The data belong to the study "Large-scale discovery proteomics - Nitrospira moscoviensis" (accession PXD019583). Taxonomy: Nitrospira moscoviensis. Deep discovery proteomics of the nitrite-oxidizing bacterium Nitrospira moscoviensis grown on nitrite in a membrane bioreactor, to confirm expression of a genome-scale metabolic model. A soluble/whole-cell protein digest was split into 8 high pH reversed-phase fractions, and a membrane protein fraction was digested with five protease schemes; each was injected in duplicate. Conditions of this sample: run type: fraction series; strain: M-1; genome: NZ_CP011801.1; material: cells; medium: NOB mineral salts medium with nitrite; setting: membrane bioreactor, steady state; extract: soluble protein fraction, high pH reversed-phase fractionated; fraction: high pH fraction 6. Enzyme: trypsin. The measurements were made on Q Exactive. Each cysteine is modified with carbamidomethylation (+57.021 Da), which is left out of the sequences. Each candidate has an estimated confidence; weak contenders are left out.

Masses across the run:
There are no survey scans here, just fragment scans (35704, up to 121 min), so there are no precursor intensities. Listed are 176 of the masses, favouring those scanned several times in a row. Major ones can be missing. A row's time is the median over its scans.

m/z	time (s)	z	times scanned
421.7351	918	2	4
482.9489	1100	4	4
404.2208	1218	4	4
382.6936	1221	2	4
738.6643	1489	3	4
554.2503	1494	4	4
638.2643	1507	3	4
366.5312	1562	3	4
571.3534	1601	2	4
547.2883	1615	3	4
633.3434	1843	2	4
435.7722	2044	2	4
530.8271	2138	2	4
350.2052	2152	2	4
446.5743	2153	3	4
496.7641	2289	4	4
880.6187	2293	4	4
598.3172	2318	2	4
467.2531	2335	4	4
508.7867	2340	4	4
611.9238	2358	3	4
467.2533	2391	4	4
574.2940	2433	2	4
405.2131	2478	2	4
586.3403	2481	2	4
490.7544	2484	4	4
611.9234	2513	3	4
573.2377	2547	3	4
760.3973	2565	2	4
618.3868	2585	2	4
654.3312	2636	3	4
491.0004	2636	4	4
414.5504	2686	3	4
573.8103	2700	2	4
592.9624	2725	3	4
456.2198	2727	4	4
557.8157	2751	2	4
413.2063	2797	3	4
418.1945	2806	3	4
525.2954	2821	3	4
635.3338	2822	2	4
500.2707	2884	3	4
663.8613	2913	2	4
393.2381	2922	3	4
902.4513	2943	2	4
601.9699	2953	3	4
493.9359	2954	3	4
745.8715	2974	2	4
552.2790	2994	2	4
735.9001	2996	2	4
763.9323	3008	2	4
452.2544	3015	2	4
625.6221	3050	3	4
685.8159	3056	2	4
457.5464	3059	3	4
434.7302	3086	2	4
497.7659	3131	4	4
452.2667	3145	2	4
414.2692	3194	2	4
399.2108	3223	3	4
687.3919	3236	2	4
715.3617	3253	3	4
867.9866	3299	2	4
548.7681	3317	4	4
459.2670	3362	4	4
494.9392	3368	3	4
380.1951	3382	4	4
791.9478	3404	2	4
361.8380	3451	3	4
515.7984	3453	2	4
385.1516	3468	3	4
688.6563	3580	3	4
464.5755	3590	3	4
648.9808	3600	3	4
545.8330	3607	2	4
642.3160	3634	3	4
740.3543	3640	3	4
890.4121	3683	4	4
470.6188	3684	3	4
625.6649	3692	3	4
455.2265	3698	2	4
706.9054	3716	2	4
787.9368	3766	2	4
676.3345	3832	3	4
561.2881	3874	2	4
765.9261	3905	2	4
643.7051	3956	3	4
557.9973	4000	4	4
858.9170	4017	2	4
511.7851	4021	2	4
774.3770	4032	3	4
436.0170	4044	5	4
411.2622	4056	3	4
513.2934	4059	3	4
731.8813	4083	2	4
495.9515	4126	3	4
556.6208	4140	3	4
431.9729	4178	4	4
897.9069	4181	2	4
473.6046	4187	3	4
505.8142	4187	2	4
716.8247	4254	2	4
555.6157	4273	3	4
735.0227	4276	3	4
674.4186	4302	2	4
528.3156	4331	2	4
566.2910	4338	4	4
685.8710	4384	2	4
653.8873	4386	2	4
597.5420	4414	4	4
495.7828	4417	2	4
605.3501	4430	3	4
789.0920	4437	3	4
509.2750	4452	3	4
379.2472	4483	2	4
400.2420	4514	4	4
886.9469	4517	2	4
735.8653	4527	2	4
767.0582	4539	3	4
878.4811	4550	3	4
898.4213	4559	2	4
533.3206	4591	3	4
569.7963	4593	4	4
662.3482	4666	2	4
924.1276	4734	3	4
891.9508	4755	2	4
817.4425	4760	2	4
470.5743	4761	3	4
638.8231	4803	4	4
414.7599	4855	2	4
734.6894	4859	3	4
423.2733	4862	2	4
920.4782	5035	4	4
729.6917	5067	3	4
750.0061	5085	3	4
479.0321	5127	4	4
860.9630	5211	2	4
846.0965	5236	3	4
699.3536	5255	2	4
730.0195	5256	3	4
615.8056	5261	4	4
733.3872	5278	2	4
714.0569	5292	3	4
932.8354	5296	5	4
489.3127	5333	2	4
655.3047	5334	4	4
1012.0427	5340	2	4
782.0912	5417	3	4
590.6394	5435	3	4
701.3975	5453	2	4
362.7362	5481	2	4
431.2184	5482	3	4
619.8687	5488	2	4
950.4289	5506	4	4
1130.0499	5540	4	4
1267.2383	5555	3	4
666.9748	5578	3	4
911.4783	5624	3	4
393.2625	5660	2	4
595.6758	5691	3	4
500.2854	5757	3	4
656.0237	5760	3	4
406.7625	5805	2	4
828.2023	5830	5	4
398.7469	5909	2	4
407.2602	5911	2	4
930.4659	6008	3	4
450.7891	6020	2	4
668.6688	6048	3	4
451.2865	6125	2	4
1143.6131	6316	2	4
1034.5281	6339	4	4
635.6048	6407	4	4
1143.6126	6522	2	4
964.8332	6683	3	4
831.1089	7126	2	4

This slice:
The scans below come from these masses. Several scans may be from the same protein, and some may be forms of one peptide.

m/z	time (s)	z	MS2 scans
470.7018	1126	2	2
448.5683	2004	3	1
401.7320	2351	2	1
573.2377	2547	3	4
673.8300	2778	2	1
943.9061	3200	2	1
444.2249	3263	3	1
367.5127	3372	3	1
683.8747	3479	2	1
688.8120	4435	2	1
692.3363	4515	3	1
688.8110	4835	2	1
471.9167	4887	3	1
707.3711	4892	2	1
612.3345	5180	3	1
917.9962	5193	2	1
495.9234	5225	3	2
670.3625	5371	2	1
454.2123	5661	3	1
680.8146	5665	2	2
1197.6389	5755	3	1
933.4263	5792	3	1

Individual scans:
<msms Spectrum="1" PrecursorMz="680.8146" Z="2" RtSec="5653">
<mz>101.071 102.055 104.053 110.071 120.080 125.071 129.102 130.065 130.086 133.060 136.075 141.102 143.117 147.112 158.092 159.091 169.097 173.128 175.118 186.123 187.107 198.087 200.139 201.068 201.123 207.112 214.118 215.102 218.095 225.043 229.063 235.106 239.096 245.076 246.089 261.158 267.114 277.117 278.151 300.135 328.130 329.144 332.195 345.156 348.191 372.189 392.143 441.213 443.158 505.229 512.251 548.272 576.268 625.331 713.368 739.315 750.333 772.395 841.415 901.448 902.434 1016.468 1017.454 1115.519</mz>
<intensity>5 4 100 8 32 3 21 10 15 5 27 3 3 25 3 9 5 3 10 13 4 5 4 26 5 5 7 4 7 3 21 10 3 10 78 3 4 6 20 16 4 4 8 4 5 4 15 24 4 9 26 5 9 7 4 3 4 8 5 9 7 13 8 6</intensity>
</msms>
Potential peptides:
#1 MNVDEFLAYMK (0.99)
Annotated peaks: {"immonium E": 102.055, "immonium M": 104.053, "immonium F": 120.080, "y1-H2O": 129.102, "y1-NH3": 130.086, "immonium Y": 136.075, "y1": 147.112, "internal NV-CO": 186.123, "internal VD-CO": 187.107, "internal AY-CO": 207.112, "internal NV": 214.118, "internal VD": 215.102, "a2": 218.095, "b2-NH3": 229.063, "internal AY": 235.106, "internal DE": 245.076, "b2": 246.089, "internal FL": 261.158, "internal EF": 277.117, "y2": 278.151, "b3-NH3": 328.130, "internal NVD": 329.144, "internal FLA": 332.195, "b3": 345.156, "internal LAY": 348.191, "internal DEF": 392.143, "y3": 441.213, "b4-NH3": 443.158, "internal DEFL": 505.229, "y4": 512.251, "y5": 625.331, "y6": 772.395, "y7": 901.448, "y8": 1016.468}

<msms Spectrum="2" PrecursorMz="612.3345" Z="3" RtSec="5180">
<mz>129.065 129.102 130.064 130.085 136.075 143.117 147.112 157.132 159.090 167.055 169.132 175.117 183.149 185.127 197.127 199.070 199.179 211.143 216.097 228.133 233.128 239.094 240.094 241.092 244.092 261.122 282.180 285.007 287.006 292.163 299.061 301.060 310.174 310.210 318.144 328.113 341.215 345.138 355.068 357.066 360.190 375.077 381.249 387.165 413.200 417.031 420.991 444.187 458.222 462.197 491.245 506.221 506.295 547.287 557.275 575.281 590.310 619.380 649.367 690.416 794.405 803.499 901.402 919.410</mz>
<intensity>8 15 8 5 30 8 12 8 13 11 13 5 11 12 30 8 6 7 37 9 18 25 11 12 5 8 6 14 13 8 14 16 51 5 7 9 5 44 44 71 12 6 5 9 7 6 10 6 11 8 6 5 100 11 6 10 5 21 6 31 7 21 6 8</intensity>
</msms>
Potential peptides:
#1 TNEIPYGSGLIAIPVYK (0.99)
Annotated peaks: {"y1-H2O": 129.102, "y1-NH3": 130.085, "immonium Y": 136.075, "y1": 147.112, "internal IA-CO": 157.132, "internal PV-CO": 169.132, "internal IP-CO": 183.149, "internal IA": 185.127, "internal PV": 197.127, "b2-NH3": 199.070, "internal IP": 211.143, "b2": 216.097, "internal PY-CO": 233.128, "internal NE": 244.092, "internal PY": 261.122, "internal AIP": 282.180, "y2-H2O": 292.163, "y2": 310.174, "internal IPV": 310.210, "internal PYG": 318.144, "b3-NH3": 328.113, "b3": 345.138, "internal PVY": 360.190, "internal AIPV": 381.249, "b4": 458.222, "internal PYGSG": 462.197, "y4": 506.295, "internal PYGSGL": 575.281, "y5": 619.380, "y6": 690.416, "y7": 803.499, "b9-H2O": 901.402, "b9": 919.410}

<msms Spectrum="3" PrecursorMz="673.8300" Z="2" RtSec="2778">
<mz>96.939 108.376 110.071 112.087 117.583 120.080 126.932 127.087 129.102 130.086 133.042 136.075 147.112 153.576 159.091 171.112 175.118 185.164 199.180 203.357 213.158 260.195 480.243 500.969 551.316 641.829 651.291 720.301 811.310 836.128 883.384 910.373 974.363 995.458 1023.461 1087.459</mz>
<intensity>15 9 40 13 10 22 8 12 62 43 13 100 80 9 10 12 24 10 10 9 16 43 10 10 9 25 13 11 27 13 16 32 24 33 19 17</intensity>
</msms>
Potential peptides:
#1 RM[Oxidation]AEFCYLIK (0.90)
Annotated peaks: {"immonium R-NH3": 112.087, "immonium F": 120.080, "y1-H2O": 129.102, "y1-NH3": 130.086, "immonium C(cam)": 133.042, "immonium Y": 136.075, "y1": 147.112, "y2": 260.195, "p-CH4SO++": 641.829, "b5": 651.291, "b6": 811.310, "b7": 974.363, "b8-CH4SO": 1023.461, "b8": 1087.459}

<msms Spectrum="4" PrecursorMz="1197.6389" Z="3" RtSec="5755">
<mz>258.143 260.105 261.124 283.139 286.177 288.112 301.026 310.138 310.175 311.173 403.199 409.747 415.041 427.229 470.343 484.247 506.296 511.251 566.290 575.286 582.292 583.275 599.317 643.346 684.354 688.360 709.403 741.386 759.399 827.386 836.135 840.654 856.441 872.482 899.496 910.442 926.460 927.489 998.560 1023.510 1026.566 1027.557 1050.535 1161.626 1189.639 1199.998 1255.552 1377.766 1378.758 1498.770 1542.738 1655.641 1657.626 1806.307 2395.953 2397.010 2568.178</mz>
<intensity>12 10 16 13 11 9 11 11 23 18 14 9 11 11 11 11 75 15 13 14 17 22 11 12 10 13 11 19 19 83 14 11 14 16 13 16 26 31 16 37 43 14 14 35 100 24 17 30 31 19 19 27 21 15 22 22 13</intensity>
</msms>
Potential peptides:
#1 RPLNVEAFVYPPDAGKTNEIPYGSGLIAIPVYK selected as M+2 (0.75)
#2 RPLNVEAFVYPPDAGKTN[Deamidated]EIPYGSGLIAIPVYK selected as M+1 (0.15)
Either deamidation, or the instrument picked a heavier isotope.
Annotated peaks for the leading candidate: {"internal SGL": 258.143, "internal PPD": 310.138, "y2": 310.175, "y4": 506.296, "internal PPDAGK": 566.290, "b6": 709.403, "b13-NH3++": 741.386, "b8": 927.489, "b9": 1026.566, "b10": 1189.639, "y13": 1377.766, "y13 M+1": 1378.758, "b13": 1498.770}

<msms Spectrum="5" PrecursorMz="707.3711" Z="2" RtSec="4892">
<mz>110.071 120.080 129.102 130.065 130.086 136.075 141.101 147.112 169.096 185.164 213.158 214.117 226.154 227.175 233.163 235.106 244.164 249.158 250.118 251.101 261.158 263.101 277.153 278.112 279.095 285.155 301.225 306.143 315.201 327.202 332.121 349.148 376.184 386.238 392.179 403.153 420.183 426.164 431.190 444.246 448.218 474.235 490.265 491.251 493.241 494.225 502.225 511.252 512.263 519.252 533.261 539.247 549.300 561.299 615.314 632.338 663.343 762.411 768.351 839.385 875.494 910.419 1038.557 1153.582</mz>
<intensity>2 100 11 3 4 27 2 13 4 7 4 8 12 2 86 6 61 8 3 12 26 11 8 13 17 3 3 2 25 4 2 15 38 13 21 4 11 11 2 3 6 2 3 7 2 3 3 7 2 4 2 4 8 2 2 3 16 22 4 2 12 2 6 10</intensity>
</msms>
Potential peptides:
#1 LFDYLVNYAAPK (0.99)
Annotated peaks: {"immonium F": 120.080, "y1-H2O": 129.102, "y1-NH3": 130.086, "immonium Y": 136.075, "internal AP-CO": 141.101, "y1": 147.112, "internal AP": 169.096, "internal LV-CO": 185.164, "internal LV": 213.158, "internal VN": 214.117, "y2-H2O": 226.154, "a2": 233.163, "internal YA": 235.106, "y2": 244.164, "internal YL-CO": 249.158, "internal NY-CO": 250.118, "internal DY-CO": 251.101, "b2": 261.158, "internal FD": 263.101, "internal YL": 277.153, "internal NY": 278.112, "internal DY": 279.095, "internal YAA": 306.143, "y3": 315.201, "internal LVN": 327.202, "internal NYA": 349.148, "b3": 376.184, "y4": 386.238, "internal DYL": 392.179, "internal NYAA": 420.183, "internal FDY": 426.164, "internal VNYA": 448.218, "internal YLVN": 490.265, "a4": 511.252, "b4": 539.247, "y5": 549.300, "y6": 663.343, "y7": 762.411, "y8": 875.494, "y9": 1038.557, "y10": 1153.582}

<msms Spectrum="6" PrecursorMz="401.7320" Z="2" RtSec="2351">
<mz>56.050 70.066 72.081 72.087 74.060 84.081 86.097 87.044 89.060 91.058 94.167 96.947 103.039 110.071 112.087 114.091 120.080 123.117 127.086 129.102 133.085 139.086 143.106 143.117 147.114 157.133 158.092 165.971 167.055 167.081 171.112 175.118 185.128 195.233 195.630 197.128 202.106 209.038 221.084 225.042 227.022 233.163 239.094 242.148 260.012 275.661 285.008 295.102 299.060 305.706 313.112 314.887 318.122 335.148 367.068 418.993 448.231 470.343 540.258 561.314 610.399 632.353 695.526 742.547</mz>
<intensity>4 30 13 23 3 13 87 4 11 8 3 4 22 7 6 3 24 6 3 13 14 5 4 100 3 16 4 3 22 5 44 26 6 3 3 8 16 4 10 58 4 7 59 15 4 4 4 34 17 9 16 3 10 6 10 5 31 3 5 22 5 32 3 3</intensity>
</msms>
Potential peptides:
#1 GLAILCR (0.99)
Annotated peaks: {"immonium L/I": 86.097, "immonium R-NH3": 112.087, "a2": 143.117, "y1-NH3": 158.092, "b2": 171.112, "y1": 175.118, "b3": 242.148, "y2-NH3": 318.122, "y2": 335.148, "y3": 448.231, "y4": 561.314, "y5": 632.353}

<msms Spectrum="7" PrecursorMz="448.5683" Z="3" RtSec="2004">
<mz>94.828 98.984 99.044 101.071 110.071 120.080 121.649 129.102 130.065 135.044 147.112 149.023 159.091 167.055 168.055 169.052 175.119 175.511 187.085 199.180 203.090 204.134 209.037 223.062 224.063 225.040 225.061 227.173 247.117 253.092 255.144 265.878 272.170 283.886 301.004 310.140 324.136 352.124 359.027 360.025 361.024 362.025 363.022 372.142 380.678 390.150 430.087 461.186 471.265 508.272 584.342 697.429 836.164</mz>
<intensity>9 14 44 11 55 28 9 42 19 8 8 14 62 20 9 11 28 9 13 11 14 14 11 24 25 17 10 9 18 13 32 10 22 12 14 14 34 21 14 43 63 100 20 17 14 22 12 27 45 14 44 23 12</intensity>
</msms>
Potential peptides:
#1 HDHAWLIAQPR (0.99)
Annotated peaks: {"immonium Q": 101.071, "immonium H": 110.071, "immonium W": 159.091, "y1": 175.119, "b2": 253.092, "y2-NH3": 255.144, "y2": 272.170, "b5++": 324.136, "b3-H2O": 372.142, "b6++": 380.678, "b3": 390.150, "b4": 461.186, "y4": 471.265, "y5": 584.342, "y6": 697.429}

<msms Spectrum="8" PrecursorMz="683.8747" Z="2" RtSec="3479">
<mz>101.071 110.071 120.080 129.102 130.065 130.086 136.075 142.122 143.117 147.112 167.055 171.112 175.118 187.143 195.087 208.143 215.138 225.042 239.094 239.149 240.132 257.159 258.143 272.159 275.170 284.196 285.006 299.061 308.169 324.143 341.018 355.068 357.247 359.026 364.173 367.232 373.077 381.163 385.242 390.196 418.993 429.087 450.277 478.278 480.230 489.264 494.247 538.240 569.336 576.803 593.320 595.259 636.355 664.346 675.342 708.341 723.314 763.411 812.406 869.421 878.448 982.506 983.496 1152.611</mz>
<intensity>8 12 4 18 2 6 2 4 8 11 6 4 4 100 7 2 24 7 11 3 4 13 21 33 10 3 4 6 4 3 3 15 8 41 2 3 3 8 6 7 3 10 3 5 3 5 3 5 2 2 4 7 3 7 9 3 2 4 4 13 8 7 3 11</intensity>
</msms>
Potential peptides:
#1 TIGLIGHWVDQK (0.99)
Annotated peaks: {"immonium Q": 101.071, "immonium H": 110.071, "y1-H2O": 129.102, "y1-NH3": 130.086, "internal IG-CO": 143.117, "y1": 147.112, "internal IG": 171.112, "a2": 187.143, "internal GH": 195.087, "b2": 215.138, "y2-H2O": 257.159, "y2-NH3": 258.143, "b3": 272.159, "y2": 275.170, "internal IGL": 284.196, "internal IGH": 308.169, "internal HW": 324.143, "a4": 357.247, "b4-H2O": 367.232, "internal GHW": 381.163, "b4": 385.242, "y3": 390.196, "internal GHWV": 480.230, "y4": 489.264, "internal IGHW": 494.247, "internal HWVD": 538.240, "y10++": 576.803, "y5": 675.342, "y6": 812.406, "y7": 869.421, "y8": 982.506, "y10": 1152.611}

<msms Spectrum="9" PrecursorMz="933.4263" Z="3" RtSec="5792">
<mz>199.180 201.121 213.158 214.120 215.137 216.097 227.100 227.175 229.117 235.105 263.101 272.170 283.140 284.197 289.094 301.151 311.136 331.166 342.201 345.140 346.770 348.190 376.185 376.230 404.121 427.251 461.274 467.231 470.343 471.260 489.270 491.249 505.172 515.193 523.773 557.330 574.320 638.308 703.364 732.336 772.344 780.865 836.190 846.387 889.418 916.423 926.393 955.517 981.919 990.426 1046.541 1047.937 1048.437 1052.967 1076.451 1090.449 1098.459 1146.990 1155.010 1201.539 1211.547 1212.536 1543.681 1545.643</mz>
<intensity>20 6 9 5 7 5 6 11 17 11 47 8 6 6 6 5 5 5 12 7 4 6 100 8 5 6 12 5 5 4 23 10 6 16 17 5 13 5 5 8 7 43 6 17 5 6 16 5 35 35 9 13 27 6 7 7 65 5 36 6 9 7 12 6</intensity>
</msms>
Potential peptides: unknown

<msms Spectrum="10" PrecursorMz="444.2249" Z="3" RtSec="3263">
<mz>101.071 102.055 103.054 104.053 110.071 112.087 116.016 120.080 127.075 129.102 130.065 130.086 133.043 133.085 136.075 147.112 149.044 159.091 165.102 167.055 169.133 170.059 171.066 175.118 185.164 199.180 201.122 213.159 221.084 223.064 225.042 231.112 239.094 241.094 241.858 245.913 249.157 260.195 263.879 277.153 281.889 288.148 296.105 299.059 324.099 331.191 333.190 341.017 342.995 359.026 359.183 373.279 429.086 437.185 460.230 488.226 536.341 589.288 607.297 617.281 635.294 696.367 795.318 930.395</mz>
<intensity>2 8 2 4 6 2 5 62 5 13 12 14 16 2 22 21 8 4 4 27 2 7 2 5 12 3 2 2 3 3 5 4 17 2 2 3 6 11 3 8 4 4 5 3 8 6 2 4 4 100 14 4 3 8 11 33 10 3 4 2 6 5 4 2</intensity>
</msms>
Against scan 3, this peptide measures about 15.99 Da lighter. The peaks in common include that scan's y1 and y2. Moved by the same mass: scan 3's b5 to 635.294, b6 to 795.318.
Potential peptides:
#1 RMAEFCYLIK (0.99)
Annotated peaks: {"immonium E": 102.055, "immonium M": 104.053, "immonium R-NH3": 112.087, "immonium F": 120.080, "y1-H2O": 129.102, "y1-NH3": 130.086, "immonium C(cam)": 133.043, "immonium Y": 136.075, "y1": 147.112, "y2": 260.195, "b2": 288.148, "a3": 331.191, "b3": 359.183, "y3": 373.279, "internal CYL": 437.185, "a4": 460.230, "b4": 488.226, "y4": 536.341, "a5": 607.297, "b5-H2O": 617.281, "b5": 635.294, "y5": 696.367, "b6": 795.318}

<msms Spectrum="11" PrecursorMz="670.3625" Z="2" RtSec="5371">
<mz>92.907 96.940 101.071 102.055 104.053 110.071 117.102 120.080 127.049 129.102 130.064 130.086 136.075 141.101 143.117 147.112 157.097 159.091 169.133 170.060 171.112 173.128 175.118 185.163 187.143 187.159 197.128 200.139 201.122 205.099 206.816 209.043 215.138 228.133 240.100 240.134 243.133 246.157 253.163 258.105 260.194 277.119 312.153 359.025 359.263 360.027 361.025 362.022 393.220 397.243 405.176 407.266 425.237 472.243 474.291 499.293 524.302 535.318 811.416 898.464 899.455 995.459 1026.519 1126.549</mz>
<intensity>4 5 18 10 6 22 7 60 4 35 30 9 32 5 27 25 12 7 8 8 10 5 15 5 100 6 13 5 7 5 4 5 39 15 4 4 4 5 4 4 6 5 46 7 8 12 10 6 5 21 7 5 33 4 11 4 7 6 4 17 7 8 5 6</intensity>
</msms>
Potential peptides:
#1 TIVQSFEQFIK (0.99)
Annotated peaks: {"immonium Q": 101.071, "immonium E": 102.055, "immonium F": 120.080, "y1-H2O": 129.102, "y1-NH3": 130.086, "y1": 147.112, "a2": 187.143, "b2-H2O": 197.128, "b2": 215.138, "y2": 260.194, "internal FEQ": 405.176, "y3": 407.266, "b4-NH3": 425.237, "y4": 535.318, "y6": 811.416, "y7": 898.464, "y8": 1026.519}

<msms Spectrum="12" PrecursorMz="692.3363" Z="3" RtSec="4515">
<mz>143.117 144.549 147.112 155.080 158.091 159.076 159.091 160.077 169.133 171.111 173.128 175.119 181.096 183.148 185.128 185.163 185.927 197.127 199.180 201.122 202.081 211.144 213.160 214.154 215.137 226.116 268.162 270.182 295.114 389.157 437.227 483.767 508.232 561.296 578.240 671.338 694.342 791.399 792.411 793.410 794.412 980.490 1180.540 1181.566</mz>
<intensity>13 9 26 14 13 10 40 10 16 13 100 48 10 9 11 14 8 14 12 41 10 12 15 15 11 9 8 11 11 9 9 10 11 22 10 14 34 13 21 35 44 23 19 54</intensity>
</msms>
Potential peptides: no reliable match

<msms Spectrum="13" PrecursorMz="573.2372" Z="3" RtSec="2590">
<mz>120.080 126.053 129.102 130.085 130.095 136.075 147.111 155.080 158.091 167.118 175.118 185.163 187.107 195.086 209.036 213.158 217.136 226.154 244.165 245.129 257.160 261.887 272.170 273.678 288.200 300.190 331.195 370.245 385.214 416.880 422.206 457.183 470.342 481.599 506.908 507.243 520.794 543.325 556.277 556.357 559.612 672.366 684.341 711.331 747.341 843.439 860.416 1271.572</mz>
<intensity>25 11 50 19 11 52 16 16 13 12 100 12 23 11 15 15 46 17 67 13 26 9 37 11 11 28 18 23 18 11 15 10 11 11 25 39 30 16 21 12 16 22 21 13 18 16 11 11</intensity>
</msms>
Potential peptides: no reliable match

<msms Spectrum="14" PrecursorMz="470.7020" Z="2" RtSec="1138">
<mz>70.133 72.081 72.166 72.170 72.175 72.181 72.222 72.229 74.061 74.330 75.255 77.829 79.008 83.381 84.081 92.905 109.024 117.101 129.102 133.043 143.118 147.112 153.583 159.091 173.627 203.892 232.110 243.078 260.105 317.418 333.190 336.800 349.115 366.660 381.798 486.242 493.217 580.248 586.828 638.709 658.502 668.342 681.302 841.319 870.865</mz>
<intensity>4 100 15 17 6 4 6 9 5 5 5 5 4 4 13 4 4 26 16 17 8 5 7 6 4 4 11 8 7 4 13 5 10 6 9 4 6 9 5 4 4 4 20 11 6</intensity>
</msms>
Potential peptides:
#1 VCTSCWK (0.99)
Annotated peaks: {"immonium V": 72.081, "immonium T": 74.061, "immonium K-NH3": 84.081, "y1-H2O": 129.102, "immonium C(cam)": 133.043, "y1": 147.112, "immonium W": 159.091, "a2": 232.110, "b2": 260.105, "y2": 333.190, "internal CTS": 349.115, "y3": 493.217, "y4": 580.248, "y5": 681.302, "y6": 841.319}

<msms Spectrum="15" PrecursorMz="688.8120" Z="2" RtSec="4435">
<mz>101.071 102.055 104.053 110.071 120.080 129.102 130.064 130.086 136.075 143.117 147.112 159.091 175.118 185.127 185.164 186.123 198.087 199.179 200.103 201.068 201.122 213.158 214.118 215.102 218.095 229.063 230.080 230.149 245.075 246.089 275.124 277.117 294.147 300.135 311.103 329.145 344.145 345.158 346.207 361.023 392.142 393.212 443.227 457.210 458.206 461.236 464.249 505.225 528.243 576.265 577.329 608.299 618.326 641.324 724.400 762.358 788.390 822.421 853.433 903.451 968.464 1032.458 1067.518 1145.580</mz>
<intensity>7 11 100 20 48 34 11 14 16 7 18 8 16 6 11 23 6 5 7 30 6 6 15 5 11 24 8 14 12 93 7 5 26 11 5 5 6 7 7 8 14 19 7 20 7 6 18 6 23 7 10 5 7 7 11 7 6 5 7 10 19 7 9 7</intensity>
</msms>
Compared with scan 1, the neutral mass is about 15.99 Da heavier. Shared peaks include that scan's b2, b3 and y1. Shifted by that mass: that scan's y2 to 294.147, y3 to 457.210, y4 to 528.243, y5 to 641.324, y6 to 788.390.
Potential peptides:
#1 MNVDEFLAYM[Oxidation]K (0.99)
Annotated peaks: {"immonium E": 102.055, "immonium M": 104.053, "immonium F": 120.080, "y1-H2O": 129.102, "y1-NH3": 130.086, "immonium Y": 136.075, "y1": 147.112, "internal LA": 185.127, "internal NV-CO": 186.123, "internal NV": 214.118, "internal VD": 215.102, "a2": 218.095, "b2-NH3": 229.063, "y2-CH4SO": 230.149, "internal DE": 245.075, "b2": 246.089, "y2-NH3": 277.117, "y2": 294.147, "internal YM[Oxidation]": 311.103, "internal NVD": 329.145, "internal VDE": 344.145, "b3": 345.158, "internal DEF": 392.142, "y3-CH4SO": 393.212, "y3": 457.210, "internal EFLA": 461.236, "y4-CH4SO": 464.249, "internal DEFL": 505.225, "y4": 528.243, "y5-CH4SO": 577.329, "y5": 641.324, "y6-CH4SO": 724.400, "y6": 788.390, "y8-CH4SO": 968.464, "y8": 1032.458}

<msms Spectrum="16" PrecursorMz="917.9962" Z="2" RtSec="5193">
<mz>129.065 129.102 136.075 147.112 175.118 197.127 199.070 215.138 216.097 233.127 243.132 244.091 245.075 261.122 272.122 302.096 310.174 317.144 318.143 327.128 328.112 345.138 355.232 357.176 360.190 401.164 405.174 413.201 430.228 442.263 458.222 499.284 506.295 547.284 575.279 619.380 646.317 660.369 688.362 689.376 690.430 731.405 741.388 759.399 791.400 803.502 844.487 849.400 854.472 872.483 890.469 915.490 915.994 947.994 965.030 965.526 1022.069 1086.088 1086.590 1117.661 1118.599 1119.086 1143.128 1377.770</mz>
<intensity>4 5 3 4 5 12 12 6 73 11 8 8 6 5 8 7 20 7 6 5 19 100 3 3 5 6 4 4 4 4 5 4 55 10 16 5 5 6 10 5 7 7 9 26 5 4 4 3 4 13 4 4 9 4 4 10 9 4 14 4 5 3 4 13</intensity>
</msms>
The same neutral mass as scan 2, at another charge and at about the same time. Shared peaks include scan 2's b2, b3, b4, y1, y2, y4, y5 and y7.
Potential peptides:
#1 TNEIPYGSGLIAIPVYK (0.99)
Annotated peaks: {"y1-H2O": 129.102, "immonium Y": 136.075, "y1": 147.112, "internal PV": 197.127, "b2-NH3": 199.070, "internal EI-CO": 215.138, "b2": 216.097, "internal PY-CO": 233.127, "internal EI": 243.132, "internal NE": 244.091, "internal PY": 261.122, "y2": 310.174, "a3": 317.144, "internal PYG": 318.143, "b3-H2O": 327.128, "b3-NH3": 328.112, "b3": 345.138, "internal GLIA": 355.232, "internal NEI": 357.176, "internal PVY": 360.190, "internal PYGS": 405.174, "a4": 430.228, "b4": 458.222, "y4": 506.295, "internal PYGSGL": 575.279, "y5": 619.380, "y7": 803.502, "y11": 1117.661, "y13": 1377.770}

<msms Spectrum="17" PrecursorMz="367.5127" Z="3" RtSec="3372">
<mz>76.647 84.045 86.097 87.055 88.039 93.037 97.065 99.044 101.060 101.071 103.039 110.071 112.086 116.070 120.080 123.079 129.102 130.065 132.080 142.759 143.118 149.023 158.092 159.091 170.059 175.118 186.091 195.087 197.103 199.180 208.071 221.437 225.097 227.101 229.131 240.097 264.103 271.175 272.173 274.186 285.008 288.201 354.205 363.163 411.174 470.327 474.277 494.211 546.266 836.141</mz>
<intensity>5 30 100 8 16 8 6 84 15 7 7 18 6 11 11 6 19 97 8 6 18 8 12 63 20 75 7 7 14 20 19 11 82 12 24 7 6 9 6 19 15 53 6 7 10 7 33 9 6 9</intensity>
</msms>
Potential peptides:
#1 SHWTDWIR (0.99)
Annotated peaks: {"immonium L/I": 86.097, "immonium D": 88.039, "immonium H": 110.071, "immonium R-NH3": 112.086, "y1-NH3": 158.092, "immonium W": 159.091, "y1": 175.118, "a2": 197.103, "b2": 225.097, "y3-NH3++": 229.131, "y2-NH3": 271.175, "y2": 288.201, "b3": 411.174, "y3": 474.277, "b4-H2O": 494.211}

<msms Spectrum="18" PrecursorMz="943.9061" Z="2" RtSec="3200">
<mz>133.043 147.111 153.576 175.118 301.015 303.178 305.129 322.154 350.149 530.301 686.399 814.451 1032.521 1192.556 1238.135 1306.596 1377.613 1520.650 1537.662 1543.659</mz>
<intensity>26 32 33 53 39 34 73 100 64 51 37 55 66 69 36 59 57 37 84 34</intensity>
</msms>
Potential peptides:
#1 WYCANCSMQK[Formyl]NLQR (0.90)
Annotated peaks: {"immonium C(cam)": 133.043, "y1": 175.118, "y2": 303.178, "a2": 322.154, "b2": 350.149, "y4": 530.301, "y5": 686.399, "y6": 814.451, "y8": 1032.521, "y9": 1192.556, "y10": 1306.596, "y11": 1377.613, "y12-NH3": 1520.650, "y12": 1537.662}

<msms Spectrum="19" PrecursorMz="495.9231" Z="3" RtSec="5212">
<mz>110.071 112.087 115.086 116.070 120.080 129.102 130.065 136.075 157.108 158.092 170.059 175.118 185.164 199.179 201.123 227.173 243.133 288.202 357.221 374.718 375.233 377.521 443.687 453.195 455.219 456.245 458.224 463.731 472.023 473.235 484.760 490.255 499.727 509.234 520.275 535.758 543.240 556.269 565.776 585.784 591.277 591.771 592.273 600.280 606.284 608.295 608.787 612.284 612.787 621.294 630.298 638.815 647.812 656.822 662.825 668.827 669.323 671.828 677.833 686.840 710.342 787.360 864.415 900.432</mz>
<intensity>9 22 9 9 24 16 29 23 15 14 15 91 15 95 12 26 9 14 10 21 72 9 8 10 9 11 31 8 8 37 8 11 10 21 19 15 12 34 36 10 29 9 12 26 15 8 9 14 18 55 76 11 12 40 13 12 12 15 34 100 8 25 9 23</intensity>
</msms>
Potential peptides:
#1 LLERCPEERQR (0.90)
Annotated peaks: {"immonium R-NH3": 112.087, "y1-H2O": 157.108, "y1-NH3": 158.092, "y1": 175.118, "a2": 199.179, "b2": 227.173, "y8+++": 377.521, "y8++": 565.776, "y9-H2O++": 621.294, "y9++": 630.298, "b10-NH3++": 647.812, "y10-H2O++": 677.833, "y10++": 686.840}

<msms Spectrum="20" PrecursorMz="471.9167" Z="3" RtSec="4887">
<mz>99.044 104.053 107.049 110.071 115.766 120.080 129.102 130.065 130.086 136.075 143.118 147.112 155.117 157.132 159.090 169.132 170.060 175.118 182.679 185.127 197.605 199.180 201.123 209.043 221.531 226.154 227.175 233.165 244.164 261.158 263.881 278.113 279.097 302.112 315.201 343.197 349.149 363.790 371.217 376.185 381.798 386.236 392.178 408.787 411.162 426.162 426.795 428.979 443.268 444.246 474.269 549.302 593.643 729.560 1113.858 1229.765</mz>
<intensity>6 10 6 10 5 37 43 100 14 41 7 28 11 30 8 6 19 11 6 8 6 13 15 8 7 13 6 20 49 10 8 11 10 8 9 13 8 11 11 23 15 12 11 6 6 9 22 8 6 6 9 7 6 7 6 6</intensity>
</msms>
Same neutral mass as scan 5, in a different charge state and at about the same time. Recurring here: that scan's b2, b3, y1, y2, y3, y4 and y5.
Potential peptides:
#1 LFDYLVNYAAPK (0.99)
Annotated peaks: {"immonium F": 120.080, "y1-H2O": 129.102, "y1-NH3": 130.086, "immonium Y": 136.075, "y1": 147.112, "y2-H2O": 226.154, "a2": 233.165, "y2": 244.164, "b2": 261.158, "y3": 315.201, "internal NYA": 349.149, "b3": 376.185, "y4": 386.236, "internal DYL": 392.178, "internal FDY": 426.162, "y5": 549.302}

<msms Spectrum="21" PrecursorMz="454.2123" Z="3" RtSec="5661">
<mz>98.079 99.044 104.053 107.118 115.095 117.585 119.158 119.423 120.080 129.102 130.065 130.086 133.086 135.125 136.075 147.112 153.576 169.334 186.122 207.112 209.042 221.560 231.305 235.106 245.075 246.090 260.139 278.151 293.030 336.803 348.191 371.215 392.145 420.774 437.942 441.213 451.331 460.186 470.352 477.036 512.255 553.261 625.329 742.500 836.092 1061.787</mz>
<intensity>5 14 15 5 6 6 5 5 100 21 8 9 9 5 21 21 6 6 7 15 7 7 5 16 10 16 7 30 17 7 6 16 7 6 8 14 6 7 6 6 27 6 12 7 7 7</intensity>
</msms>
The same neutral mass as scan 1, at another charge and at about the same time. Shared peaks include that scan's b2, y1, y2, y3, y4 and y5.
Potential peptides:
#1 MNVDEFLAYMK (0.99)
Annotated peaks: {"immonium M": 104.053, "immonium F": 120.080, "y1-H2O": 129.102, "y1-NH3": 130.086, "immonium Y": 136.075, "y1": 147.112, "internal AY-CO": 207.112, "internal AY": 235.106, "internal DE": 245.075, "b2": 246.090, "y2": 278.151, "internal LAY": 348.191, "internal DEF": 392.145, "y3": 441.213, "b4": 460.186, "y4": 512.255, "y5": 625.329}

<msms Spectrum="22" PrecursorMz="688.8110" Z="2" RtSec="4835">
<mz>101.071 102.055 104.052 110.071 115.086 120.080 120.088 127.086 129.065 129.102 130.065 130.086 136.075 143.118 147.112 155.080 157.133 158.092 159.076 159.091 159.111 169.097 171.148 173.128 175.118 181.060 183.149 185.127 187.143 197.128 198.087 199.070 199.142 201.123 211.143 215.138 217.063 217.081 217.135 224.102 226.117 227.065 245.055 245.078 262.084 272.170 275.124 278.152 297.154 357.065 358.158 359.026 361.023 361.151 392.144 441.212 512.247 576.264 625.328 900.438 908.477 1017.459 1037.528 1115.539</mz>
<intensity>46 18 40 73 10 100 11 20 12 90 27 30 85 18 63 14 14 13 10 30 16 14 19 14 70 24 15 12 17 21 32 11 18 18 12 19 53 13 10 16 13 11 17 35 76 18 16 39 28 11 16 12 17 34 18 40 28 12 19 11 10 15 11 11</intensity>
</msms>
Compared with scan 21, the neutral mass is about 15.99 Da heavier. The peaks in common include that scan's y1, y2, y3, y4 and y5. Shifted by that mass: scan 21's b2 to 262.084.
Potential peptides:
#1 M[Oxidation]NVDEFLAYMK (0.99)
Annotated peaks: {"immonium E": 102.055, "immonium M": 104.052, "immonium F": 120.080, "y1-H2O": 129.102, "y1-NH3": 130.086, "immonium Y": 136.075, "y1": 147.112, "b2-CH4SO": 198.087, "b2-NH3": 245.055, "b2": 262.084, "y2": 278.152, "b3-CH4SO": 297.154, "b3": 361.151, "internal DEF": 392.144, "y3": 441.212, "y4": 512.247, "y5": 625.328, "y9": 1115.539}

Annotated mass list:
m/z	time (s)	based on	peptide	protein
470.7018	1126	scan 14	VCTSCWK	Putative Fe(2+)-trafficking protein YggX (A0A0K2GB59)
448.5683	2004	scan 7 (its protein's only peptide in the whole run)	HDHAWLIAQPR	Putative Tn7-like transposition protein D (A0A0K2G6F8) (rests on one peptide)
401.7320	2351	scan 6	GLAILCR	O-methyltransferase, family 2:Generic methyltransferase (A0A0K2G9Y2)
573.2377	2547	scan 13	no label	-
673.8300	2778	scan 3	RM[Oxidation]AEFCYLIK	aclA
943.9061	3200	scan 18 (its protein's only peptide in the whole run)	WYCANCSMQK[Formyl]NLQR	Uncharacterized protein (A0A0K2G9N3) (rests on one peptide)
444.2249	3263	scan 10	RMAEFCYLIK	aclA
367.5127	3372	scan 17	SHWTDWIR	O-methyltransferase, family 2:Generic methyltransferase (A0A0K2G9Y2)
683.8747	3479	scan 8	TIGLIGHWVDQK	aclA
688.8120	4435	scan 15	MNVDEFLAYM[Oxidation]K	aclA
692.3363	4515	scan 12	no label	-
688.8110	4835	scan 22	M[Oxidation]NVDEFLAYMK	aclA
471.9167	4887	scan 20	LFDYLVNYAAPK	aclA
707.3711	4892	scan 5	LFDYLVNYAAPK	aclA
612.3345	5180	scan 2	TNEIPYGSGLIAIPVYK	aclA
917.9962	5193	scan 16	TNEIPYGSGLIAIPVYK	aclA
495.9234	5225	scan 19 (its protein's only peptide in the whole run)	LLERCPEERQR	Uncharacterized protein (A0A0K2GDM1) (rests on one peptide)
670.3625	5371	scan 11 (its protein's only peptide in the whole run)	TIVQSFEQFIK	Type III restriction protein res subunit (A0A0K2GBH7) (rests on one peptide)
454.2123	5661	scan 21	MNVDEFLAYMK	aclA
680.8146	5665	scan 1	MNVDEFLAYMK	aclA
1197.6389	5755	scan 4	RPLNVEAFVYPPDAGKTNEIPYGSGLIAIPVYK selected as M+2 (uncertain)	aclA
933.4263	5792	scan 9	no label	-

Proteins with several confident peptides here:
- Scans 1, 2, 3, 4, 5, 8, 10, 15, 16, 20, 21 and 22: 6 peptides of ATP citrate lyase, alpha subunit (aclA, A0A0K2G940). These scans cover residues 25-67, 469-479, 567-578 and 587-598 of its 606 residues.
- Scans 6 and 17: 2 peptides of O-methyltransferase, family 2:Generic methyltransferase (NITMOv2_1322, A0A0K2G9Y2). These scans cover residues 56-62 and 104-111 of its 355 residues.